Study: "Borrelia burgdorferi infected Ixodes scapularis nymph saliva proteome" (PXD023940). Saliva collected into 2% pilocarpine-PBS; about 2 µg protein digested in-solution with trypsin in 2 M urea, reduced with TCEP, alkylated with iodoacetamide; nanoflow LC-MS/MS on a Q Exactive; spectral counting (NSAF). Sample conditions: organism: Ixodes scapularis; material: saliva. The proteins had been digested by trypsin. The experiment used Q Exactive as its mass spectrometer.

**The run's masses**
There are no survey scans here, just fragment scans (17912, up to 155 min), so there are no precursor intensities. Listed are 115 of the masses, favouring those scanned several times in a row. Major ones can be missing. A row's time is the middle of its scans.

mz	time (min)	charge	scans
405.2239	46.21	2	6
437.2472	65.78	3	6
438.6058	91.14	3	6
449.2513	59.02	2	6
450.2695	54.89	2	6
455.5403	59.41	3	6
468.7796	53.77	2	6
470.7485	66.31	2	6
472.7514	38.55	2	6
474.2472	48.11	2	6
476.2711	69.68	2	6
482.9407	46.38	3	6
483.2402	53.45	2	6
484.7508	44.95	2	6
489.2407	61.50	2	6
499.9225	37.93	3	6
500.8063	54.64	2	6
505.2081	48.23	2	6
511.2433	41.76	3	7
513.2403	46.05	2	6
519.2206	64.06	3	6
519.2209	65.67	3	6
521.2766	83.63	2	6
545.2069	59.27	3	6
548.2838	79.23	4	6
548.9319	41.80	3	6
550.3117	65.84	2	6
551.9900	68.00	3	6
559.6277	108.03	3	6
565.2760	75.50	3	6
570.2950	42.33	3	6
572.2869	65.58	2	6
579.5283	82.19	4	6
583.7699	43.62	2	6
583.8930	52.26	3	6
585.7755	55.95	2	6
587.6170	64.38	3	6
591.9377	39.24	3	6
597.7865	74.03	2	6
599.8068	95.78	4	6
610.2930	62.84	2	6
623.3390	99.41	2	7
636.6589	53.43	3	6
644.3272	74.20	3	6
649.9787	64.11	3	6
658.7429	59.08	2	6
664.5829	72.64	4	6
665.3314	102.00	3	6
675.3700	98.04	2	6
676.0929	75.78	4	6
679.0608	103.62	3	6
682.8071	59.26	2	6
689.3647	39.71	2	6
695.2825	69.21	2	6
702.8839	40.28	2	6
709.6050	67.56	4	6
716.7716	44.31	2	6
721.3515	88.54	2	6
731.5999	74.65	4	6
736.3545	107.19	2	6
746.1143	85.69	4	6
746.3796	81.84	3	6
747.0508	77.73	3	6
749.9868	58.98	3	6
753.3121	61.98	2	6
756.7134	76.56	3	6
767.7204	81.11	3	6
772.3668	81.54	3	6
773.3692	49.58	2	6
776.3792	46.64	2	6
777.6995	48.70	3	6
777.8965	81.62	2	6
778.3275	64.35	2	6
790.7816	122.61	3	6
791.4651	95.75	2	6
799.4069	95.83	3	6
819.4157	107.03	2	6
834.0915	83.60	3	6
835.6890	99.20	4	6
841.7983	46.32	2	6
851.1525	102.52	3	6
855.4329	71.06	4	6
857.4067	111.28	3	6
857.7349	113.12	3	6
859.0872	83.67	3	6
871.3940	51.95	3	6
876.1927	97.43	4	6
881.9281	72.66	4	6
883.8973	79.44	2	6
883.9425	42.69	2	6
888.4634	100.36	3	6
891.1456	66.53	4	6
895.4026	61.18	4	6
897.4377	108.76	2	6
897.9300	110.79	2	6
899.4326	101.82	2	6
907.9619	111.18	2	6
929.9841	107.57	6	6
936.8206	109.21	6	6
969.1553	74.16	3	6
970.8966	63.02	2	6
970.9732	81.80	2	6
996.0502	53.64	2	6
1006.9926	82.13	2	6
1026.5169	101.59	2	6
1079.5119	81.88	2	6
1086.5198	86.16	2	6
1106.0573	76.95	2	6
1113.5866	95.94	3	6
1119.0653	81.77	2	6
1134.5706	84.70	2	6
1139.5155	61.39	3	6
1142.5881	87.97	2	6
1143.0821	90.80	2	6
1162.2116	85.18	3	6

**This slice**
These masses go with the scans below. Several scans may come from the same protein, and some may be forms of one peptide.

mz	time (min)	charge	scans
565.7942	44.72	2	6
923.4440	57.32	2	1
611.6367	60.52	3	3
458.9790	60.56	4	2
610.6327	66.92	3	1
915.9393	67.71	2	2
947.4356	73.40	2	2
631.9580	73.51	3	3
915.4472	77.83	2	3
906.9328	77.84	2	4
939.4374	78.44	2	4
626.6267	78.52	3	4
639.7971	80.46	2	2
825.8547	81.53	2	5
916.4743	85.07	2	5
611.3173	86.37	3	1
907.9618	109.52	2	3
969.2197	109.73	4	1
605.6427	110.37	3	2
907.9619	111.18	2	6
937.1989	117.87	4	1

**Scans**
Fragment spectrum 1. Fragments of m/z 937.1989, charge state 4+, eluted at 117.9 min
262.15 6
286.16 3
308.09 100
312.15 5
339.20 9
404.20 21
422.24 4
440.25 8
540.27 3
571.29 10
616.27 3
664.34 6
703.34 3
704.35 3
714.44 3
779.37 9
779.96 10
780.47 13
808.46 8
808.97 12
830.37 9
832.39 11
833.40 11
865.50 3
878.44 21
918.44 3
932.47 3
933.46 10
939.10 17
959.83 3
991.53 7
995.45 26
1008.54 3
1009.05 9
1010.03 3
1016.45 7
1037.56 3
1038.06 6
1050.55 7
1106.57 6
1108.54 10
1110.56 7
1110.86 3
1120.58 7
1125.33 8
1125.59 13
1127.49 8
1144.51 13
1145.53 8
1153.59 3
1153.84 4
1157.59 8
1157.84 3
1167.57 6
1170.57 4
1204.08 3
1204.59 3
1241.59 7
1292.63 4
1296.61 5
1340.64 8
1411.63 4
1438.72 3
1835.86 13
Suggested sequence: VWNSEVDWQPVPIQTMPVDLDGMLYEDAIC[Carbamidomethyl]PK
Confidence in the match: good
From: Lysosomal acid phosphatase, putative (8028036, B7PCV9)
Labelled peaks: y_3 = 404.20, y_6 = 703.34, y_7 = 832.39, y_8 = 995.45, y_9 = 1108.54, y_11 = 1296.61, y_12 = 1411.63, y_16 = 1835.86, y_16^2+ = 918.44, b_2 = 286.16, b_5 = 616.27, b_7 = 830.37, b_8 = 1016.45, b_9 = 1144.51, b_11 = 1340.64, y_5-NH3 = 571.29, y_23-H2O^2+ = 1292.63, b_9-NH3 = 1127.49, PVD internal = 312.15, PIQ internal = 339.20, QPVP internal = 422.24, PIQT internal = 440.25, PVDLD internal = 540.27, y_7 M+1 = 833.40

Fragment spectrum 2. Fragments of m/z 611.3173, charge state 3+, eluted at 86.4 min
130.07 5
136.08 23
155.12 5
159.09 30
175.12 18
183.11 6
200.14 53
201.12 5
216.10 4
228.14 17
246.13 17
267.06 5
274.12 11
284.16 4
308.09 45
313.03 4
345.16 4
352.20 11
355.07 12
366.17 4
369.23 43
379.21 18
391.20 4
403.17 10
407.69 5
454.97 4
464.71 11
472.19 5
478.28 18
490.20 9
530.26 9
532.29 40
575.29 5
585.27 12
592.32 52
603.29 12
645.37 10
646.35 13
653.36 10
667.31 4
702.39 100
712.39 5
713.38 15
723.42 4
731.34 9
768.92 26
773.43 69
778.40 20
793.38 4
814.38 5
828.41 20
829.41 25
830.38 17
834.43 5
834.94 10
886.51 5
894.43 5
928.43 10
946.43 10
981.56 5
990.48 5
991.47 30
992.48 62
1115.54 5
Suggested sequence: C[Carbamidomethyl]LESIQTNLAGLYPPR
Confidence in the match: firm
From: Lysosomal acid phosphatase, putative (8028036, B7PCV9)
Labelled peaks: y_1 = 175.12, y_3 = 369.23, y_4 = 532.29, y_5 = 645.37, y_6 = 702.39, y_7 = 773.43, y_8 = 886.51, b_2 = 274.12, b_3 = 403.17, b_4 = 490.20, b_5 = 603.29, b_6 = 731.34, b_8 = 946.43, y_3-NH3 = 352.20, b_4-H2O = 472.19, b_5-H2O = 585.27, b_7-H2O = 814.38, b_8-H2O = 928.43, a_2 = 246.13, SI-H2O internal = 183.11, NL-CO internal = 200.14, SI internal = 201.12, TN internal = 216.10, NL internal = 228.14, imm Y = 136.08

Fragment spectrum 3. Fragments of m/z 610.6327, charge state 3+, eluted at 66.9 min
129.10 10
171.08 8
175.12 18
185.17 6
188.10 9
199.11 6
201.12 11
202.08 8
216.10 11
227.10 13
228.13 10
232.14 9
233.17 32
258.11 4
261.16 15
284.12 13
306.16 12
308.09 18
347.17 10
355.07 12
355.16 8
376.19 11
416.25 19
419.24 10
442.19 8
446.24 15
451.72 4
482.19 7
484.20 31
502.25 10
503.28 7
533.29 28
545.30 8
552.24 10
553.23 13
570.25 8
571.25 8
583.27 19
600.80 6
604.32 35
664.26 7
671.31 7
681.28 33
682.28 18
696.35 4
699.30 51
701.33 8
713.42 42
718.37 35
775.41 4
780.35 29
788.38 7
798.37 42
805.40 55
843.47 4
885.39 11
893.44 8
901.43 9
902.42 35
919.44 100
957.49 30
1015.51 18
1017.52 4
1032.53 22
Suggested sequence: QSPEGAEVLNSNANLMR
Confidence in the match: firm
From: Lysosomal acid phosphatase, putative (8028036, B7PCV9)
Labelled peaks: y_1 = 175.12, y_2 = 306.16, y_3 = 419.24, y_4 = 533.29, y_5 = 604.32, y_6 = 718.37, y_7 = 805.40, y_8 = 919.44, y_9 = 1032.53, b_2 = 216.10, b_4 = 442.19, b_6 = 570.25, b_7 = 699.30, b_8 = 798.37, y_7-NH3 = 788.38, y_8-H2O = 901.43, y_8-NH3 = 902.42, y_9-NH3 = 1015.51, b_5-NH3 = 482.19, b_6-H2O = 552.24, b_6-NH3 = 553.23, b_7-H2O = 681.28, b_8-H2O = 780.35, b_9-H2O = 893.44, a_2 = 188.10, PE-CO internal = 199.11, NS internal = 202.08, PE internal = 227.10, LN internal = 228.13, EGA internal = 258.11, PEG internal = 284.12, PEGA internal = 355.16, PEGAE internal = 484.20, PEGAEV internal = 583.27
Another precursor seems to contribute: LFDEPLSPATK [z=2] - b_2 = 261.16, b_3 = 376.19, y_4 = 416.25, y_5 = 503.28, y_7 = 713.42, y_9 = 957.49

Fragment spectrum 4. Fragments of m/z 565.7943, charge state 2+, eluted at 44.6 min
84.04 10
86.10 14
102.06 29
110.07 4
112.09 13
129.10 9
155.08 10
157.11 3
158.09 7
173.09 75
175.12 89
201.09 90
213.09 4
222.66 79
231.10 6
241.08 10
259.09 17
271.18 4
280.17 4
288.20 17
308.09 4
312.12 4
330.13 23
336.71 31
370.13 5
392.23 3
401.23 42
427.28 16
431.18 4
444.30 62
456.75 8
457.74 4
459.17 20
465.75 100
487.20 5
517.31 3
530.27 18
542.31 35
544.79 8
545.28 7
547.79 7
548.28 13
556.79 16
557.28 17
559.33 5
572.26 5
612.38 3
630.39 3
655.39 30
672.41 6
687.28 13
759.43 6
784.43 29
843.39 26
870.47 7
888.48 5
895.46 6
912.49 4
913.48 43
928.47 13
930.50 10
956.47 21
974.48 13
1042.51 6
Suggested sequence: AEEELDRIR
Confidence in the match: firm
From: Lysosomal acid phosphatase, putative (8028036, B7PCV9)
Labelled peaks: y_1 = 175.12, y_2 = 288.20, y_3 = 444.30, y_4 = 559.33, y_4^2+ = 280.17, y_5 = 672.41, y_5^2+ = 336.71, y_6^2+ = 401.23, y_7 = 930.50, y_7^2+ = 465.75, y_8^2+ = 530.27, b_2 = 201.09, b_3 = 330.13, b_4 = 459.17, b_5 = 572.26, b_6 = 687.28, b_7 = 843.39, b_8 = 956.47, y_1-H2O = 157.11, y_1-NH3 = 158.09, y_2-NH3 = 271.18, y_3-NH3 = 427.28, y_4-NH3 = 542.31, y_5-NH3 = 655.39, y_6-NH3 = 784.43, y_6-H2O^2+ = 392.23, y_7-H2O = 912.49, y_7-NH3 = 913.48, y_7-H2O^2+ = 456.75, y_8-NH3 = 1042.51, b_3-H2O = 312.12, a_2 = 173.09, a_4 = 431.18, a_8 = 928.47, precursor-H2O^2+ = 556.79, precursor-NH3^2+ = 557.28, EE-CO internal = 231.10, EE-H2O internal = 241.08, EE internal = 259.09, EELD internal = 487.20, imm E-H2O = 84.04, imm L/I = 86.10, imm E = 102.06, imm R-NH3 = 112.09

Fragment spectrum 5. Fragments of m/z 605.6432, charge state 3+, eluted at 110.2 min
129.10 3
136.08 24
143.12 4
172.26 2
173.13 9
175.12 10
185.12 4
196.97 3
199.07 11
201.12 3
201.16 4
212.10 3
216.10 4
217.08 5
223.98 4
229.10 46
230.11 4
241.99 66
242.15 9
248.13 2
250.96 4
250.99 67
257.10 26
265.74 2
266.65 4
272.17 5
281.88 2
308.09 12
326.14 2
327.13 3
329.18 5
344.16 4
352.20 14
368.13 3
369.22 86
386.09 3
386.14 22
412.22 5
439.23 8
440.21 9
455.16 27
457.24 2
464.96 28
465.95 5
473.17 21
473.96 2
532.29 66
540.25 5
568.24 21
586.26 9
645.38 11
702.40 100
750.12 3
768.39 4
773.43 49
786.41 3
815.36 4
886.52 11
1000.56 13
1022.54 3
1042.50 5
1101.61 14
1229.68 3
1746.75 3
Compared with scan 2, the neutral mass is about 17.02 Da lighter. Recurring here: scan 2's y_1, y_3, y_4, y_5, y_6, y_7 and y_8. Moved by the same mass: scan 2's b_2 to 257.10, b_3 to 386.14, b_4 to 473.17, b_5 to 586.26.
Suggested sequence: C[Pyro-carbamidomethyl]LESIQTNLAGLYPPR
Confidence in the match: fair
From: Lysosomal acid phosphatase, putative (8028036, B7PCV9), if the peptide is right
Labelled peaks: y_1 = 175.12, y_2 = 272.17, y_3 = 369.22, y_3^2+ = 185.12, y_4 = 532.29, y_4^2+ = 266.65, y_5 = 645.38, y_6 = 702.40, y_7 = 773.43, y_8 = 886.52, y_9 = 1000.56, y_10 = 1101.61, y_11 = 1229.68, b_2 = 257.10, b_3 = 386.14, b_4 = 473.17, b_5 = 586.26, b_7 = 815.36, b_9 = 1042.50, y_3-NH3 = 352.20, b_3-H2O = 368.13, b_4-H2O = 455.16, b_5-H2O = 568.24, a_2 = 229.10, SI-CO internal = 173.13, ES-H2O internal = 199.07, SI internal = 201.12, QT-H2O internal = 212.10, TN internal = 216.10, ES internal = 217.08, QT internal = 230.11, IQ internal = 242.15, QTN-H2O internal = 326.14, SIQ internal = 329.18, QTN internal = 344.16, IQTN internal = 457.24, imm Y = 136.08

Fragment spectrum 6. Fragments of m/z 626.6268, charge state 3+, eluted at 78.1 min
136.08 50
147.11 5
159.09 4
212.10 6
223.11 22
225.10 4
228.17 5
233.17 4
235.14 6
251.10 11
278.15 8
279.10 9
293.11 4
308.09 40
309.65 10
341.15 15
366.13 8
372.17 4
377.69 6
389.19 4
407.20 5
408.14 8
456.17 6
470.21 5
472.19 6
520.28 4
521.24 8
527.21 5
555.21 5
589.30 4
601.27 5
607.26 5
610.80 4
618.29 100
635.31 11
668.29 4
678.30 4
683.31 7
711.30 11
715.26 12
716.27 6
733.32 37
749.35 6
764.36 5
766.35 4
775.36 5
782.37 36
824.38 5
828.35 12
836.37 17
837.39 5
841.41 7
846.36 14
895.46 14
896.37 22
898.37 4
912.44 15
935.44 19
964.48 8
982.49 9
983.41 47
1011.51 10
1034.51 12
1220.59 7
Suggested sequence: VKYEDFLSYDPNEMK
Confidence in the match: firm
From: Lysosomal acid phosphatase, putative (8028036, B7PCV9)
Labelled peaks: y_1 = 147.11, y_2 = 278.15, y_3 = 407.20, y_4 = 521.24, y_5 = 618.29, y_5^2+ = 309.65, y_6 = 733.32, y_8 = 983.41, b_2 = 228.17, b_4 = 520.28, b_5 = 635.31, b_6 = 782.37, b_7 = 895.46, b_8 = 982.49, y_3-H2O = 389.19, y_5-NH3 = 601.27, b_6-H2O = 764.36, b_8-H2O = 964.48, PN internal = 212.10, SY-CO internal = 223.11, SY internal = 251.10, YD internal = 279.10, YE internal = 293.11, PNE internal = 341.15, SYD internal = 366.13, YED internal = 408.14, DPNE internal = 456.17, PNEM internal = 472.19, YEDF internal = 555.21, imm Y = 136.08

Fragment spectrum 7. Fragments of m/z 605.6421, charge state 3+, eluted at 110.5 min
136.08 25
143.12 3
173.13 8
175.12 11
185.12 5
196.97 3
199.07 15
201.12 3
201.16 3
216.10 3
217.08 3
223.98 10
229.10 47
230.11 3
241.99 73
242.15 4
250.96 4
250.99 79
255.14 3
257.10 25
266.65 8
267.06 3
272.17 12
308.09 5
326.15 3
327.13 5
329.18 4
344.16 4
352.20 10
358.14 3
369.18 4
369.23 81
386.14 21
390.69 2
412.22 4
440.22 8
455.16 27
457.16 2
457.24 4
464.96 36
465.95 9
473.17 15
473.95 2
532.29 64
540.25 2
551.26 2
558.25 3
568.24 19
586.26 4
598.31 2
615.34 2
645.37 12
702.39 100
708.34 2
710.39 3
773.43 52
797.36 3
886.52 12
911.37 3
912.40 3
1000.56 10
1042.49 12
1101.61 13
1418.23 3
Against scan 2, the neutral mass is about 17.03 Da lighter. Recurring here: scan 2's y_1, y_3, y_4, y_5, y_6, y_7 and y_8. Shifted by that mass: scan 2's b_2 to 257.10, b_3 to 386.14, b_4 to 473.17, b_5 to 586.26.
Suggested sequence: C[Pyro-carbamidomethyl]LESIQTNLAGLYPPR
Confidence in the match: fair
From: Lysosomal acid phosphatase, putative (8028036, B7PCV9), if the peptide is right
Labelled peaks: y_1 = 175.12, y_2 = 272.17, y_3 = 369.23, y_3^2+ = 185.12, y_4 = 532.29, y_4^2+ = 266.65, y_5 = 645.37, y_6 = 702.39, y_7 = 773.43, y_8 = 886.52, y_9 = 1000.56, y_10 = 1101.61, y_11^2+ = 615.34, b_2 = 257.10, b_3 = 386.14, b_4 = 473.17, b_5 = 586.26, b_9 = 1042.49, y_2-NH3 = 255.14, y_3-NH3 = 352.20, b_4-H2O = 455.16, b_5-H2O = 568.24, b_7-H2O = 797.36, a_2 = 229.10, a_3 = 358.14, SI-CO internal = 173.13, ES-H2O internal = 199.07, SI internal = 201.12, TN internal = 216.10, ES internal = 217.08, QT internal = 230.11, IQ internal = 242.15, QTN-H2O internal = 326.15, SIQ internal = 329.18, QTN internal = 344.16, IQTN internal = 457.24, imm Y = 136.08

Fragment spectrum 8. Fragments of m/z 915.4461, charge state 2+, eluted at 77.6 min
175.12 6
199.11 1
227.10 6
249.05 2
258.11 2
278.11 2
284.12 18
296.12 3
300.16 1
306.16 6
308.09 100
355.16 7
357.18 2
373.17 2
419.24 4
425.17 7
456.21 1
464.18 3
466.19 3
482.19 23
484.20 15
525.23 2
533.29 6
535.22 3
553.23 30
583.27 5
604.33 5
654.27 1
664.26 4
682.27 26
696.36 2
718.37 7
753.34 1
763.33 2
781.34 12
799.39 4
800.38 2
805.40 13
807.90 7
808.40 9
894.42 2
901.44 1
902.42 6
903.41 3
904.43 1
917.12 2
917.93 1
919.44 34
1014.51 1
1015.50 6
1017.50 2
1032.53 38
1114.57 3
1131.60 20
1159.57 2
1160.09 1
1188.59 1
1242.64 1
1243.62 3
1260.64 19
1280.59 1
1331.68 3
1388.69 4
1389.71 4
Same neutral mass as scan 3, at another charge, but 11 min later. The peaks in common include that scan's y_2, y_3, y_4, y_5, y_6, y_7, y_8 and y_9.
Suggested sequence: QSPEGAEVLNSNANLMR
Confidence in the match: firm
From: Lysosomal acid phosphatase, putative (8028036, B7PCV9)
Labelled peaks: y_1 = 175.12, y_2 = 306.16, y_3 = 419.24, y_4 = 533.29, y_5 = 604.33, y_6 = 718.37, y_7 = 805.40, y_8 = 919.44, y_9 = 1032.53, y_10 = 1131.60, y_11 = 1260.64, y_12 = 1331.68, y_13 = 1388.69, y_15^2+ = 807.90, y_8-NH3 = 902.42, y_9-H2O = 1014.51, y_9-NH3 = 1015.50, y_10-NH3 = 1114.57, y_11-H2O = 1242.64, y_11-NH3 = 1243.62, y_15-NH3^2+ = 799.39, b_3-NH3 = 296.12, b_4-NH3 = 425.17, b_5-NH3 = 482.19, b_6-NH3 = 553.23, b_7-NH3 = 682.27, b_8-NH3 = 781.34, b_9-NH3 = 894.42, b_13-NH3 = 1280.59, PE-CO internal = 199.11, PE internal = 227.10, EGA internal = 258.11, PEG internal = 284.12, AEV internal = 300.16, PEGA internal = 355.16, GAEV internal = 357.18, PEGAE internal = 484.20, PEGAEV internal = 583.27, y_15^2+ M+1 = 808.40, y_13 M+1 = 1389.71

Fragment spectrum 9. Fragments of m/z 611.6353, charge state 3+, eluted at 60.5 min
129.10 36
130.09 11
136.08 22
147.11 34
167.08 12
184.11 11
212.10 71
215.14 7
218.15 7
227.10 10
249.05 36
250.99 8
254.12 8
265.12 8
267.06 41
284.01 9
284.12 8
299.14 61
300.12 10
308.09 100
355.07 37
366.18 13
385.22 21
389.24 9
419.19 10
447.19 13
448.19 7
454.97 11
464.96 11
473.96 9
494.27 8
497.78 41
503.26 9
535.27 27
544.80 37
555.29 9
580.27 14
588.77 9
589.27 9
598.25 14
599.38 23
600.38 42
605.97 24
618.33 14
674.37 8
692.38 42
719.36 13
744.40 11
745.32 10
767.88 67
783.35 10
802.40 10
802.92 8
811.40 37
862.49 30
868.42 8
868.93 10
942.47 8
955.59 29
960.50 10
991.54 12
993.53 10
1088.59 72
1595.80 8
Suggested sequence: PNSPSDFPEGLGHITHK
Confidence in the match: firm
From: Lysosomal acid phosphatase, putative (8028036, B7PCV9)
Labelled peaks: y_1 = 147.11, y_3 = 385.22, y_6 = 692.38, y_8 = 862.49, y_9 = 991.54, y_10 = 1088.59, y_10^2+ = 544.80, y_11^2+ = 618.33, y_13^2+ = 719.36, y_14^2+ = 767.88, y_15^2+ = 811.40, y_16^2+ = 868.42, b_2 = 212.10, b_3 = 299.14, b_6 = 598.25, b_7 = 745.32, y_1-H2O = 129.10, y_1-NH3 = 130.09, y_6-H2O = 674.37, y_15-H2O^2+ = 802.40, a_2 = 184.11, precursor-NH3^3+ = 605.97, IT internal = 215.14, PE internal = 227.10, PEG internal = 284.12, PSD internal = 300.12, PSDF internal = 447.19

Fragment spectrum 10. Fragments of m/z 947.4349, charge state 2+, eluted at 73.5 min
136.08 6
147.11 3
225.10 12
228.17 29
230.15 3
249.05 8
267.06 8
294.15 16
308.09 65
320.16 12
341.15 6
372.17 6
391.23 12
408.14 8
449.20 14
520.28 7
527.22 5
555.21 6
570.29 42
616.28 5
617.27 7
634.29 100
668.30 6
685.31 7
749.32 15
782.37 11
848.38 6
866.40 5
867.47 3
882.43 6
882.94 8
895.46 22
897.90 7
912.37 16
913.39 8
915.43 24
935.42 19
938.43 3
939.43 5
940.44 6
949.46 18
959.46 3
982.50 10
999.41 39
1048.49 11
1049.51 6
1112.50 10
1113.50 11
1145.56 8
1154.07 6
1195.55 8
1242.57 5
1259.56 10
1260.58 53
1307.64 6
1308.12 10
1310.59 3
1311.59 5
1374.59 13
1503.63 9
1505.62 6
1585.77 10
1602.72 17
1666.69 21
Relative to scan 6, this peptide measures about 16.00 Da heavier. Recurring here: that scan's b_2, b_4, b_6, b_7, b_8 and y_1. Shifted by that mass: that scan's y_2 to 294.15, y_5 to 634.29, y_6 to 749.32, y_8 to 999.41.
Suggested sequence: VKYEDFLSYDPNEM[Oxidation]K
Confidence in the match: firm
From: Lysosomal acid phosphatase, putative (8028036, B7PCV9)
Labelled peaks: y_1 = 147.11, y_2 = 294.15, y_5 = 634.29, y_6 = 749.32, y_7 = 912.37, y_8 = 999.41, y_9 = 1112.50, y_10 = 1259.56, y_11 = 1374.59, y_12 = 1503.63, y_13 = 1666.69, y_14^2+ = 897.90, b_2 = 228.17, b_3 = 391.23, b_4 = 520.28, b_6 = 782.37, b_7 = 895.46, b_8 = 982.50, b_9 = 1145.56, b_10 = 1260.58, y_2-CH4SO = 230.15, y_5-CH4SO = 570.29, y_5-H2O = 616.28, y_6-CH4SO = 685.31, y_7-CH4SO = 848.38, y_8-CH4SO = 935.42, y_11-CH4SO = 1310.59, b_10-H2O = 1242.57, precursor-CH4SO^2+ = 915.43, precursor-H2O^2+ = 938.43, PNE internal = 341.15, YED internal = 408.14, YEDF internal = 555.21, imm Y = 136.08, y_9 M+1 = 1113.50

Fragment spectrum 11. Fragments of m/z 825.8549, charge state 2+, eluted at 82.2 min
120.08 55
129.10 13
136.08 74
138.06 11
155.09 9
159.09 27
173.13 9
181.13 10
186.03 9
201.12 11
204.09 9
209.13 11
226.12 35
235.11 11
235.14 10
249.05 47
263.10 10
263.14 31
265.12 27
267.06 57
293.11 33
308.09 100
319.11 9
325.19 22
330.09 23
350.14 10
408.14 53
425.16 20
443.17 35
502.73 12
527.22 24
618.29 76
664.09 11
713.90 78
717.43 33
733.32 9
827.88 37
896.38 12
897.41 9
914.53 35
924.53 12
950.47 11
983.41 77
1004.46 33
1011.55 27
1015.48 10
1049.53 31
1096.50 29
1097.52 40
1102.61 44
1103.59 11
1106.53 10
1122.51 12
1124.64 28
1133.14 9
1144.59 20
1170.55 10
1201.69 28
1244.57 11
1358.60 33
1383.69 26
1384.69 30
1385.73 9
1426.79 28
Compared with scan 6, this peptide measures about 227.16 Da lighter. Recurring here: scan 6's y_5, y_6 and y_8. Shifted by that mass: scan 6's b_4 to 293.11 (b_2 here), b_5 to 408.14 (b_3 here).
Suggested sequence: YEDFLSYDPNEMK
Confidence in the match: firm
From: Lysosomal acid phosphatase, putative (8028036, B7PCV9)
Labelled peaks: y_5 = 618.29, y_6 = 733.32, y_7 = 896.38, y_8 = 983.41, y_9 = 1096.50, y_11 = 1358.60, b_2 = 293.11, b_3 = 408.14, y_1-H2O = 129.10, a_2 = 265.12, imm F = 120.08, imm Y = 136.08

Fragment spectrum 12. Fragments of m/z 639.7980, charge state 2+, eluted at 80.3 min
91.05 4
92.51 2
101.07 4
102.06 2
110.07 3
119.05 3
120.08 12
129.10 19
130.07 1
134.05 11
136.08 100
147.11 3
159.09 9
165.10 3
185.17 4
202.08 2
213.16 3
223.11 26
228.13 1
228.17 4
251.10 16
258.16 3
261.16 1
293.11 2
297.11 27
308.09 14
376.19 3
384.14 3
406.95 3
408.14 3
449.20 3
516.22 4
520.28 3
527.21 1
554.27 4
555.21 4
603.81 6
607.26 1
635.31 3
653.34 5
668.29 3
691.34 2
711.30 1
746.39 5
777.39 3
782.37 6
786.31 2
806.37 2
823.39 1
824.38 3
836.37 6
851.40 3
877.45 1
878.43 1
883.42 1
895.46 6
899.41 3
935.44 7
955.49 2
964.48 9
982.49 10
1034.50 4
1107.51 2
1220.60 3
Relative to scan 6, the neutral mass is about 599.28 Da lighter. The peaks in common include scan 6's b_2, b_4, b_5, b_6, b_7 and b_8. Shifted by that mass: scan 6's y_6 to 134.05 (y_1 here), y_8 to 384.14 (y_3 here).
Suggested sequence: VKYEDFLSYD
Confidence in the match: firm
From: Lysosomal acid phosphatase, putative (8028036, B7PCV9)
Labelled peaks: y_1 = 134.05, y_2 = 297.11, y_3 = 384.14, b_2 = 228.17, b_4 = 520.28, b_5 = 635.31, b_6 = 782.37, b_7 = 895.46, b_8 = 982.49, b_7-H2O = 877.45, b_7-NH3 = 878.43, b_8-H2O = 964.48, SY-CO internal = 223.11, SY internal = 251.10, FL internal = 261.16, YE internal = 293.11, DFL internal = 376.19, YED internal = 408.14, YEDF internal = 555.21, imm E = 102.06, imm F = 120.08, imm Y = 136.08

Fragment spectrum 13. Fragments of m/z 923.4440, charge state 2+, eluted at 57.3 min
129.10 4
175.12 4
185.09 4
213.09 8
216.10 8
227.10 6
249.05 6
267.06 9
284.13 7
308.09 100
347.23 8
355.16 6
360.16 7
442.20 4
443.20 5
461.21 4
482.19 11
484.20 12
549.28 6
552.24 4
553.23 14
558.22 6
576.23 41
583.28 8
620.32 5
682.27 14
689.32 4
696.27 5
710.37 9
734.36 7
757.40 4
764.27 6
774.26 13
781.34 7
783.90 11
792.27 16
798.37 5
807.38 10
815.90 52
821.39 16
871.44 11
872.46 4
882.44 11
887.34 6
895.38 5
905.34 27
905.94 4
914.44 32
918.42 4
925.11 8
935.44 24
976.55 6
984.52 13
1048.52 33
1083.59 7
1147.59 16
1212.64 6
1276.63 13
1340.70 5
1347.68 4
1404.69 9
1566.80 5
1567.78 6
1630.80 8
Compared with scan 8, the neutral mass is about 16.00 Da heavier. Recurring here: scan 8's y_1. Shifted by that mass: scan 8's y_4 to 549.28, y_5 to 620.32, y_6 to 734.36, y_7 to 821.39, y_8 to 935.44.
Suggested sequence: QSPEGAEVLNSNANLM[Oxidation]R
Confidence in the match: firm
From: Lysosomal acid phosphatase, putative (8028036, B7PCV9)
Labelled peaks: y_1 = 175.12, y_4 = 549.28, y_5 = 620.32, y_6 = 734.36, y_7 = 821.39, y_8 = 935.44, y_9 = 1048.52, y_10 = 1147.59, y_11 = 1276.63, y_12 = 1347.68, y_13 = 1404.69, y_15 = 1630.80, y_15^2+ = 815.90, b_2 = 216.10, b_4 = 442.20, b_8 = 798.37, y_7-CH4SO = 757.40, y_8-CH4SO = 871.44, y_9-CH4SO = 984.52, y_10-CH4SO = 1083.59, y_11-CH4SO = 1212.64, y_13-CH4SO = 1340.70, y_15-CH4SO^2+ = 783.90, y_15-NH3^2+ = 807.38, b_5-NH3 = 482.19, b_6-H2O = 552.24, b_6-NH3 = 553.23, b_7-NH3 = 682.27, b_8-NH3 = 781.34, precursor-H2O^2+ = 914.44, SP internal = 185.09, PE internal = 227.10, PEG internal = 284.13, PEGA internal = 355.16, PEGAE internal = 484.20, PEGAEV internal = 583.28

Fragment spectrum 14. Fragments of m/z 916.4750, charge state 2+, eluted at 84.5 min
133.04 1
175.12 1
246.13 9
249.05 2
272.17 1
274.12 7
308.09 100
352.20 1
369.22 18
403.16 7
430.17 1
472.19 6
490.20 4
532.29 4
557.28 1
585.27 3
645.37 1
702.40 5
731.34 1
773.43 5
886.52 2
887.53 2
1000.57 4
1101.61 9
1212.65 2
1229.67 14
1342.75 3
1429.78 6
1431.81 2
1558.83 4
Same neutral mass as scan 2, at another charge, but 2 min earlier. The peaks in common include that scan's b_6, y_1, y_3, y_4, y_5, y_6, y_7 and y_8.
Suggested sequence: C[Carbamidomethyl]LESIQTNLAGLYPPR
Confidence in the match: firm
From: Lysosomal acid phosphatase, putative (8028036, B7PCV9)
Labelled peaks: y_1 = 175.12, y_2 = 272.17, y_3 = 369.22, y_4 = 532.29, y_5 = 645.37, y_6 = 702.40, y_7 = 773.43, y_8 = 886.52, y_9 = 1000.57, y_10 = 1101.61, y_11 = 1229.67, y_12 = 1342.75, y_13 = 1429.78, y_14 = 1558.83, b_2 = 274.12, b_3 = 403.16, b_4 = 490.20, b_6 = 731.34, y_3-NH3 = 352.20, y_11-NH3 = 1212.65, b_4-H2O = 472.19, b_5-H2O = 585.27, a_1 = 133.04, a_2 = 246.13

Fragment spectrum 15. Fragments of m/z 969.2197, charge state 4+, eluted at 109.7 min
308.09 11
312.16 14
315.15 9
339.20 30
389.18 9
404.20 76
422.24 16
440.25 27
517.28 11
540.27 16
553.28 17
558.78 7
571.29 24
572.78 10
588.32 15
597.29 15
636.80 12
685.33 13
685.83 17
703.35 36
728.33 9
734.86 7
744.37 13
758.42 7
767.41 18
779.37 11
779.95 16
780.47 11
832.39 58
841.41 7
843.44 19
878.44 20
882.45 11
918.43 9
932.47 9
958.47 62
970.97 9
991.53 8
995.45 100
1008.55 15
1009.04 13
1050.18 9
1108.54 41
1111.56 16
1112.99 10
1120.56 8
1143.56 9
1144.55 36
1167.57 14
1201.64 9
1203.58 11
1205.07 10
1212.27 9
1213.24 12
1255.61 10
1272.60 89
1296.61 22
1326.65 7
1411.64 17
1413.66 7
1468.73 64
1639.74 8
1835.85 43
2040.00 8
Relative to scan 1, this peptide measures about 128.08 Da heavier. Recurring here: that scan's y_6, y_7, y_8, y_9, y_11, y_12, y_16 and y_16^2+. Moved by the same mass: scan 1's b_5 to 744.37 (b_6 here), b_7 to 958.47 (b_8 here), b_8 to 1144.55 (b_9 here), b_9 to 1272.60 (b_10 here), b_11 to 1468.73 (b_12 here).
Suggested sequence: KVWNSEVDWQPVPIQTMPVDLDGMLYEDAIC[Carbamidomethyl]PK
Confidence in the match: firm
From: Lysosomal acid phosphatase, putative (8028036, B7PCV9)
Labelled peaks: y_3 = 404.20, y_4 = 517.28, y_5 = 588.32, y_6 = 703.35, y_7 = 832.39, y_8 = 995.45, y_9 = 1108.54, y_11 = 1296.61, y_12 = 1411.64, y_14 = 1639.74, y_16 = 1835.85, y_16^2+ = 918.43, y_21^2+ = 1203.58, b_6 = 744.37, b_7 = 843.44, b_8 = 958.47, b_9 = 1144.55, b_9^2+ = 572.78, b_10 = 1272.60, b_10^2+ = 636.80, b_11^2+ = 685.33, b_12 = 1468.73, b_12^2+ = 734.86, y_5-NH3 = 571.29, PVD internal = 312.16, WQ internal = 315.15, PIQ internal = 339.20, QPVP internal = 422.24, PIQT internal = 440.25, PVDLD internal = 540.27, PVDLDG internal = 597.29, b_11^2+ M+1 = 685.83

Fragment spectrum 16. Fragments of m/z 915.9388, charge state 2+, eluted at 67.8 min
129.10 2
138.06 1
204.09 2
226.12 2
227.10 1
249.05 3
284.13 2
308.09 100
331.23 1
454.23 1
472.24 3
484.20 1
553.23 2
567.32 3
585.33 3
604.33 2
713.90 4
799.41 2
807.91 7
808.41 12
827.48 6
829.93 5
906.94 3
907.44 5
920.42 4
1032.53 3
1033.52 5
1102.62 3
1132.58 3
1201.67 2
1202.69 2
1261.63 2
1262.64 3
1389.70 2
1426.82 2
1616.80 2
Relative to scan 8, this peptide measures about 0.99 Da heavier. Recurring here: scan 8's y_5. Moved by the same mass, divided by the ion's charge: scan 8's y_9 to 1033.52, y_10 to 1132.58, y_11 to 1261.63, y_13 to 1389.70, y_15^2+ to 808.41.
Suggested sequence: QSPEGAEVLNSN[Deamidated]ANLMR
Confidence in the match: tentative
Could also be: QSPEGAEVLN[Deamidated]SNANLMR (speculative)
The site of the modification is ambiguous.
From: Lysosomal acid phosphatase, putative (8028036, B7PCV9)
Labelled peaks for the first candidate: y_5 = 604.33, y_9 = 1033.52, y_10 = 1132.58, y_11 = 1261.63, y_13 = 1389.70, y_15^2+ = 808.41, b_6-NH3 = 553.23, precursor-H2O^2+ = 906.94, precursor-NH3^2+ = 907.44, y_11 M+1 = 1262.64

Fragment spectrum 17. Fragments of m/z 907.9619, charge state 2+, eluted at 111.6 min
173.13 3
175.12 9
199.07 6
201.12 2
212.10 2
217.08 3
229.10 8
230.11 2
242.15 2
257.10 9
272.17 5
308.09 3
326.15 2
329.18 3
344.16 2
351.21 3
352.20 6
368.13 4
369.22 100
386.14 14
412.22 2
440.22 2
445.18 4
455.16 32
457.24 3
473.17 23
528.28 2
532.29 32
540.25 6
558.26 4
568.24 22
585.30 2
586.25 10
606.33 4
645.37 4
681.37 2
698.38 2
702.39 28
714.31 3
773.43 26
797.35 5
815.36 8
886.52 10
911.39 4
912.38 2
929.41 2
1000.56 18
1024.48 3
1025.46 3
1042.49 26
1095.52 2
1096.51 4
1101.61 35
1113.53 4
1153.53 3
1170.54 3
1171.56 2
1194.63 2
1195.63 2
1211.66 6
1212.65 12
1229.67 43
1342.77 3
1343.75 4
Against scan 2, the neutral mass is about 17.02 Da lighter. Shared peaks include scan 2's y_1, y_3, y_4, y_5, y_6, y_7 and y_8. Shifted by that mass: that scan's b_2 to 257.10, b_3 to 386.14, b_4 to 473.17, b_5 to 586.25, b_6 to 714.31.
Suggested sequence: C[Pyro-carbamidomethyl]LESIQTNLAGLYPPR
Confidence in the match: fair
From: Lysosomal acid phosphatase, putative (8028036, B7PCV9), if the peptide is right
Labelled peaks: y_1 = 175.12, y_2 = 272.17, y_3 = 369.22, y_4 = 532.29, y_5 = 645.37, y_6 = 702.39, y_7 = 773.43, y_8 = 886.52, y_9 = 1000.56, y_10 = 1101.61, y_11 = 1229.67, b_2 = 257.10, b_3 = 386.14, b_4 = 473.17, b_5 = 586.25, b_6 = 714.31, b_7 = 815.36, b_8 = 929.41, b_9 = 1042.49, b_10 = 1113.53, b_11 = 1170.54, y_3-H2O = 351.21, y_3-NH3 = 352.20, y_11-H2O = 1211.66, y_11-NH3 = 1212.65, y_11-H2O^2+ = 606.33, b_3-H2O = 368.13, b_4-H2O = 455.16, b_5-H2O = 568.24, b_7-H2O = 797.35, b_8-H2O = 911.39, b_8-NH3 = 912.38, b_9-H2O = 1024.48, b_9-NH3 = 1025.46, b_10-H2O = 1095.52, b_10-NH3 = 1096.51, b_11-NH3 = 1153.53, a_2 = 229.10, a_4 = 445.18, a_5 = 558.26, SI-CO internal = 173.13, ES-H2O internal = 199.07, SI internal = 201.12, QT-H2O internal = 212.10, ES internal = 217.08, QT internal = 230.11, IQ internal = 242.15, QTN-H2O internal = 326.15, SIQ internal = 329.18, QTN internal = 344.16, IQTN internal = 457.24

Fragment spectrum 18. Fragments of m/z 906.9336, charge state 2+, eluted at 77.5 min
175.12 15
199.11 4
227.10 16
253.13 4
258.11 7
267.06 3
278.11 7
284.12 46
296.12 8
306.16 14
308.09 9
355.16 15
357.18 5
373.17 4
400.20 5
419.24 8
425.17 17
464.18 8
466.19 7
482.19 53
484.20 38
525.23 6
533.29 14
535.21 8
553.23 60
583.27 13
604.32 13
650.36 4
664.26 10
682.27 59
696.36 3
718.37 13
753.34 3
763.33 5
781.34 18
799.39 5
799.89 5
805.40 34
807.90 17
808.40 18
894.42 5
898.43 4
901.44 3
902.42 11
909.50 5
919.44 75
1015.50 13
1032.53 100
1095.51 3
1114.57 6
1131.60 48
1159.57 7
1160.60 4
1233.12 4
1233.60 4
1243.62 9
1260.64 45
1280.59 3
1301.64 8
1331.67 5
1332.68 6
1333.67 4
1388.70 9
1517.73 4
Compared with scan 3, this peptide measures about 17.02 Da lighter. Shared peaks include that scan's y_2, y_3, y_4, y_5, y_6, y_7, y_8 and y_9. Moved by the same mass: scan 3's b_4 to 425.17, b_6 to 553.23, b_7 to 682.27, b_8 to 781.34.
Suggested sequence: [Gln->pyro-Glu]-QSPEGAEVLNSNANLMR
Confidence in the match: firm
From: Lysosomal acid phosphatase, putative (8028036, B7PCV9)
Labelled peaks: y_1 = 175.12, y_2 = 306.16, y_3 = 419.24, y_4 = 533.29, y_5 = 604.32, y_6 = 718.37, y_7 = 805.40, y_8 = 919.44, y_9 = 1032.53, y_10 = 1131.60, y_11 = 1260.64, y_12 = 1331.67, y_13 = 1388.70, y_14 = 1517.73, y_15^2+ = 807.90, b_3 = 296.12, b_4 = 425.17, b_5 = 482.19, b_6 = 553.23, b_7 = 682.27, b_8 = 781.34, b_9 = 894.42, b_11 = 1095.51, b_13 = 1280.59, y_8-H2O = 901.44, y_8-NH3 = 902.42, y_9-NH3 = 1015.50, y_10-NH3 = 1114.57, y_11-NH3 = 1243.62, y_15-NH3^2+ = 799.39, b_3-H2O = 278.11, b_5-H2O = 464.18, b_6-H2O = 535.21, b_7-H2O = 664.26, b_8-H2O = 763.33, a_6 = 525.23, a_8 = 753.34, PE-CO internal = 199.11, PE internal = 227.10, EGA internal = 258.11, PEG internal = 284.12, PEGA internal = 355.16, GAEV internal = 357.18, PEGAE internal = 484.20, PEGAEV internal = 583.27, y_15-NH3^2+ M+1 = 799.89, y_15^2+ M+1 = 808.40

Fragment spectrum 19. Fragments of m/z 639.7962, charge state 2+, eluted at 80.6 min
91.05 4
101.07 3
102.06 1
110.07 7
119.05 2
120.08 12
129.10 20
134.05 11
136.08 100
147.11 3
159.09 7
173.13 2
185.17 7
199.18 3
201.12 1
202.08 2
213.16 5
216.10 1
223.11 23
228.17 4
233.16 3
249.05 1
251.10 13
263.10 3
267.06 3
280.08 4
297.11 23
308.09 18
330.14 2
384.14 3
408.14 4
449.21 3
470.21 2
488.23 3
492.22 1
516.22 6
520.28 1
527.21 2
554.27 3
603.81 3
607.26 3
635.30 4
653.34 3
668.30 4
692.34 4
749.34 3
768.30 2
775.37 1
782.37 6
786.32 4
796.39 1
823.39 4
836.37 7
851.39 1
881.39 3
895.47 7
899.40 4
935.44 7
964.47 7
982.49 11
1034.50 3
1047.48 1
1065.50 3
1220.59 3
The same precursor as scan 12 and at about the same time. The peaks in common include that scan's b_4, b_5, b_6, b_7, b_8, y_1, y_2 and y_3.
Suggested sequence: VKYEDFLSYD
Confidence in the match: firm
From: Lysosomal acid phosphatase, putative (8028036, B7PCV9)
Labelled peaks: y_1 = 134.05, y_2 = 297.11, y_3 = 384.14, b_2 = 228.17, b_4 = 520.28, b_5 = 635.30, b_6 = 782.37, b_7 = 895.47, b_8 = 982.49, b_8-H2O = 964.47, LS-CO internal = 173.13, LS internal = 201.12, SY-CO internal = 223.11, SY internal = 251.10, DF internal = 263.10, YED internal = 408.14, imm E = 102.06, imm F = 120.08, imm Y = 136.08

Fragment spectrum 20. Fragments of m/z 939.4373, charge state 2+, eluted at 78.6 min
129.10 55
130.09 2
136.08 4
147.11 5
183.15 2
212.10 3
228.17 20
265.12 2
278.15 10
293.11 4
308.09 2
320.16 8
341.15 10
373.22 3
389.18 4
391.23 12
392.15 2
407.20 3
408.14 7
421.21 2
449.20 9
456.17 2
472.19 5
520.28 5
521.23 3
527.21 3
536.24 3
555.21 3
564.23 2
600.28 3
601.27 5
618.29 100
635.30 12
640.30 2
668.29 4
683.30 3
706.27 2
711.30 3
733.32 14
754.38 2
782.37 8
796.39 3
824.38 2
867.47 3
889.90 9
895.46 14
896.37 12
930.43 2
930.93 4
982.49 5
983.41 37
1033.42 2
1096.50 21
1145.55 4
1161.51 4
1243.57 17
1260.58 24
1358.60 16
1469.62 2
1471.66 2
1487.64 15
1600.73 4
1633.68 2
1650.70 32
The same neutral mass as scan 6, at another charge and at about the same time. Recurring here: that scan's b_7, b_8, y_1, y_2, y_3, y_5, y_6 and y_8.
Suggested sequence: VKYEDFLSYDPNEMK
Confidence in the match: firm
From: Lysosomal acid phosphatase, putative (8028036, B7PCV9)
Labelled peaks: y_1 = 147.11, y_2 = 278.15, y_3 = 407.20, y_5 = 618.29, y_6 = 733.32, y_8 = 983.41, y_9 = 1096.50, y_10 = 1243.57, y_11 = 1358.60, y_12 = 1487.64, y_13 = 1650.70, y_14^2+ = 889.90, b_2 = 228.17, b_3 = 391.23, b_4 = 520.28, b_5 = 635.30, b_6 = 782.37, b_7 = 895.46, b_8 = 982.49, b_9 = 1145.55, b_10 = 1260.58, b_13 = 1600.73, y_1-H2O = 129.10, y_1-NH3 = 130.09, y_3-H2O = 389.18, y_5-H2O = 600.28, y_5-NH3 = 601.27, y_12-H2O = 1469.62, y_13-NH3 = 1633.68, b_3-H2O = 373.22, a_6 = 754.38, a_7 = 867.47, precursor-H2O^2+ = 930.43, precursor-NH3^2+ = 930.93, PN internal = 212.10, YE-CO internal = 265.12, YE internal = 293.11, PNE internal = 341.15, EDF internal = 392.15, YED internal = 408.14, KYE internal = 421.21, DPNE internal = 456.17, PNEM internal = 472.19, KYED internal = 536.24, YEDF internal = 555.21, imm Y = 136.08

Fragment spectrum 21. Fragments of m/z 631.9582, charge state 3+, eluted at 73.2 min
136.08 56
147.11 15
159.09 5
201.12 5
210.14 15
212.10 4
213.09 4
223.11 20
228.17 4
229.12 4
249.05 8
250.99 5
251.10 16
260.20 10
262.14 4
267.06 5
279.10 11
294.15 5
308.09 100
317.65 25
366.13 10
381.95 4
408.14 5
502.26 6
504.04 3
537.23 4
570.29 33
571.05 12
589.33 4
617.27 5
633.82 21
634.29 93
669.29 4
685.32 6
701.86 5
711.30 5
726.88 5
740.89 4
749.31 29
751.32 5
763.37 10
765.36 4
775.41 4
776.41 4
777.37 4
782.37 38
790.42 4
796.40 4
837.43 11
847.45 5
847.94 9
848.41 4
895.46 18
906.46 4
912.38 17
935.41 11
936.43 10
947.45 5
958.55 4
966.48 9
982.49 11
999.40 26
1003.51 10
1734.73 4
The same neutral mass as scan 10, at another charge and at about the same time. Shared peaks include that scan's b_7, b_8, y_1, y_2, y_5, y_6, y_7 and y_8.
Suggested sequence: VKYEDFLSYDPNEM[Oxidation]K
Confidence in the match: firm
From: Lysosomal acid phosphatase, putative (8028036, B7PCV9)
Labelled peaks: y_1 = 147.11, y_2 = 294.15, y_4 = 537.23, y_5 = 634.29, y_5^2+ = 317.65, y_6 = 749.31, y_7 = 912.38, y_8 = 999.40, b_2 = 228.17, b_6 = 782.37, b_7 = 895.46, b_8 = 982.49, y_5-CH4SO = 570.29, y_5-NH3 = 617.27, y_6-CH4SO = 685.32, y_8-CH4SO = 935.41, b_4-H2O = 502.26, LS internal = 201.12, PN internal = 212.10, DP internal = 213.09, SY-CO internal = 223.11, SY internal = 251.10, YD internal = 279.10, SYD internal = 366.13, YED internal = 408.14, imm Y = 136.08

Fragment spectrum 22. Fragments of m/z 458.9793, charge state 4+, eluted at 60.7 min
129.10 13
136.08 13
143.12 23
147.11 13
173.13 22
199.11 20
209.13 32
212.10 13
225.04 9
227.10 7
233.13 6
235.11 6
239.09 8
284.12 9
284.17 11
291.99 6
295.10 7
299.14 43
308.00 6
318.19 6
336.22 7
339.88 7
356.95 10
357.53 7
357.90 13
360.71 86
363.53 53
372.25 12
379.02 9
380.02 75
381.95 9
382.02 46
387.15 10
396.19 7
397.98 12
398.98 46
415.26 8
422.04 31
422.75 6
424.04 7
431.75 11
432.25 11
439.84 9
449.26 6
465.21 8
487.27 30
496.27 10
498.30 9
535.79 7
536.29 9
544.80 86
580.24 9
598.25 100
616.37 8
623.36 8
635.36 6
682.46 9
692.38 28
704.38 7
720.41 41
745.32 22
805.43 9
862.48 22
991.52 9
The same neutral mass as scan 9, in a different charge state and at about the same time. Recurring here: scan 9's b_2, b_3, b_6, b_7, y_1, y_6, y_8 and y_10^2+.
Suggested sequence: PNSPSDFPEGLGHITHK
Confidence in the match: firm
From: Lysosomal acid phosphatase, putative (8028036, B7PCV9)
Labelled peaks: y_1 = 147.11, y_2 = 284.17, y_4 = 498.30, y_5 = 635.36, y_5^2+ = 318.19, y_6 = 692.38, y_8 = 862.48, y_8^2+ = 431.75, y_9^2+ = 496.27, y_10^2+ = 544.80, y_10^3+ = 363.53, b_2 = 212.10, b_3 = 299.14, b_4 = 396.19, b_6 = 598.25, b_7 = 745.32, y_1-H2O = 129.10, y_8-H2O^2+ = 422.75, y_9-H2O^2+ = 487.27, y_10-H2O^2+ = 535.79, b_5-H2O = 465.21, b_6-H2O = 580.24, PE-CO internal = 199.11, PE internal = 227.10, PEG internal = 284.12, SPSD internal = 387.15, y_8^2+ M+1 = 432.25, y_10-H2O^2+ M+1 = 536.29

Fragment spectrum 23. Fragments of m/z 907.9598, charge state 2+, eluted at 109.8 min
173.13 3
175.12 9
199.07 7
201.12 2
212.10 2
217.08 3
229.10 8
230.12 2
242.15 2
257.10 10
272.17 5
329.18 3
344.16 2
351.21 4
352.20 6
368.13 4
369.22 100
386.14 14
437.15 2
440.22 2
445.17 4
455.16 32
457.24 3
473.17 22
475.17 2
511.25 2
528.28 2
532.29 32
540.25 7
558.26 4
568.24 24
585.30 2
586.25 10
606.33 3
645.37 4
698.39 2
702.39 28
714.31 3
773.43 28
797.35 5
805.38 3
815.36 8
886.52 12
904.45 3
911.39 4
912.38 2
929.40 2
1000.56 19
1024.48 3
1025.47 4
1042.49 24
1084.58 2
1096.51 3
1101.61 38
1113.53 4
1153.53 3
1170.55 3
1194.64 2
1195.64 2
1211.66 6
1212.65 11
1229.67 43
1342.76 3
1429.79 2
Relative to scan 2, this peptide measures about 17.03 Da lighter. Recurring here: that scan's y_1, y_3, y_4, y_5, y_6, y_7 and y_8. Moved by the same mass: scan 2's b_2 to 257.10, b_3 to 386.14, b_4 to 473.17, b_5 to 586.25, b_6 to 714.31.
Suggested sequence: C[Pyro-carbamidomethyl]LESIQTNLAGLYPPR
Confidence in the match: fair
From: Lysosomal acid phosphatase, putative (8028036, B7PCV9), if the peptide is right
Labelled peaks: y_1 = 175.12, y_2 = 272.17, y_3 = 369.22, y_4 = 532.29, y_5 = 645.37, y_6 = 702.39, y_7 = 773.43, y_8 = 886.52, y_9 = 1000.56, y_10 = 1101.61, y_11 = 1229.67, y_12 = 1342.76, y_13 = 1429.79, b_2 = 257.10, b_3 = 386.14, b_4 = 473.17, b_5 = 586.25, b_6 = 714.31, b_7 = 815.36, b_8 = 929.40, b_9 = 1042.49, b_10 = 1113.53, b_11 = 1170.55, y_3-H2O = 351.21, y_3-NH3 = 352.20, y_10-NH3 = 1084.58, y_11-H2O = 1211.66, y_11-NH3 = 1212.65, y_11-H2O^2+ = 606.33, b_3-H2O = 368.13, b_4-H2O = 455.16, b_5-H2O = 568.24, b_7-H2O = 797.35, b_8-H2O = 911.39, b_8-NH3 = 912.38, b_9-H2O = 1024.48, b_9-NH3 = 1025.47, b_10-NH3 = 1096.51, b_11-NH3 = 1153.53, a_2 = 229.10, a_4 = 445.17, a_5 = 558.26, SI-CO internal = 173.13, ES-H2O internal = 199.07, SI internal = 201.12, QT-H2O internal = 212.10, ES internal = 217.08, QT internal = 230.12, IQ internal = 242.15, SIQ internal = 329.18, QTN internal = 344.16, IQTN internal = 457.24

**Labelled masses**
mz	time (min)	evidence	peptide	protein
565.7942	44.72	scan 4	AEEELDRIR	Lysosomal acid phosphatase, putative (B7PCV9)
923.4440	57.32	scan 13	QSPEGAEVLNSNANLM[Oxidation]R	Lysosomal acid phosphatase, putative (B7PCV9)
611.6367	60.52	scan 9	PNSPSDFPEGLGHITHK	Lysosomal acid phosphatase, putative (B7PCV9)
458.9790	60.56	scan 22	PNSPSDFPEGLGHITHK	Lysosomal acid phosphatase, putative (B7PCV9)
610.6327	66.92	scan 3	QSPEGAEVLNSNANLMR	Lysosomal acid phosphatase, putative (B7PCV9)
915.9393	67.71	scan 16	QSPEGAEVLNSN[Deamidated]ANLMR (site uncertain)	Lysosomal acid phosphatase, putative (B7PCV9)
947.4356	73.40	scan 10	VKYEDFLSYDPNEM[Oxidation]K	Lysosomal acid phosphatase, putative (B7PCV9)
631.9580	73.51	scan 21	VKYEDFLSYDPNEM[Oxidation]K	Lysosomal acid phosphatase, putative (B7PCV9)
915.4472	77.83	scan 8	QSPEGAEVLNSNANLMR	Lysosomal acid phosphatase, putative (B7PCV9)
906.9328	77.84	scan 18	[Gln->pyro-Glu]-QSPEGAEVLNSNANLMR	Lysosomal acid phosphatase, putative (B7PCV9)
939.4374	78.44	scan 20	VKYEDFLSYDPNEMK	Lysosomal acid phosphatase, putative (B7PCV9)
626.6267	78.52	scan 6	VKYEDFLSYDPNEMK	Lysosomal acid phosphatase, putative (B7PCV9)
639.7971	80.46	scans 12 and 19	VKYEDFLSYD	Lysosomal acid phosphatase, putative (B7PCV9)
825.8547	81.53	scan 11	YEDFLSYDPNEMK	Lysosomal acid phosphatase, putative (B7PCV9)
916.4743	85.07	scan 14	C[Carbamidomethyl]LESIQTNLAGLYPPR	Lysosomal acid phosphatase, putative (B7PCV9)
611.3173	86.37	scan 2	C[Carbamidomethyl]LESIQTNLAGLYPPR	Lysosomal acid phosphatase, putative (B7PCV9)
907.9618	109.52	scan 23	C[Pyro-carbamidomethyl]LESIQTNLAGLYPPR (uncertain)	Lysosomal acid phosphatase, putative (B7PCV9), if the peptide is right
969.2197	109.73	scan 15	KVWNSEVDWQPVPIQTMPVDLDGMLYEDAIC[Carbamidomethyl]PK	Lysosomal acid phosphatase, putative (B7PCV9)
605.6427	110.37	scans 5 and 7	C[Pyro-carbamidomethyl]LESIQTNLAGLYPPR (uncertain)	Lysosomal acid phosphatase, putative (B7PCV9), if the peptide is right
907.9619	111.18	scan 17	C[Pyro-carbamidomethyl]LESIQTNLAGLYPPR (uncertain)	Lysosomal acid phosphatase, putative (B7PCV9), if the peptide is right
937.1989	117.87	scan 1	VWNSEVDWQPVPIQTMPVDLDGMLYEDAIC[Carbamidomethyl]PK	Lysosomal acid phosphatase, putative (B7PCV9)

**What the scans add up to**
- Scans 1, 2, 3, 4, 6, 8, 9, 10, 11, 12, 13, 14, 15, 16, 18, 19, 20, 21 and 22: 9 peptides of Lysosomal acid phosphatase, putative (8028036, B7PCV9). These scans cover residues 51-67, 81-95, 104-119 and 122-180 of its 373 residues. Scans 5, 7, 17 and 23 may belong here too.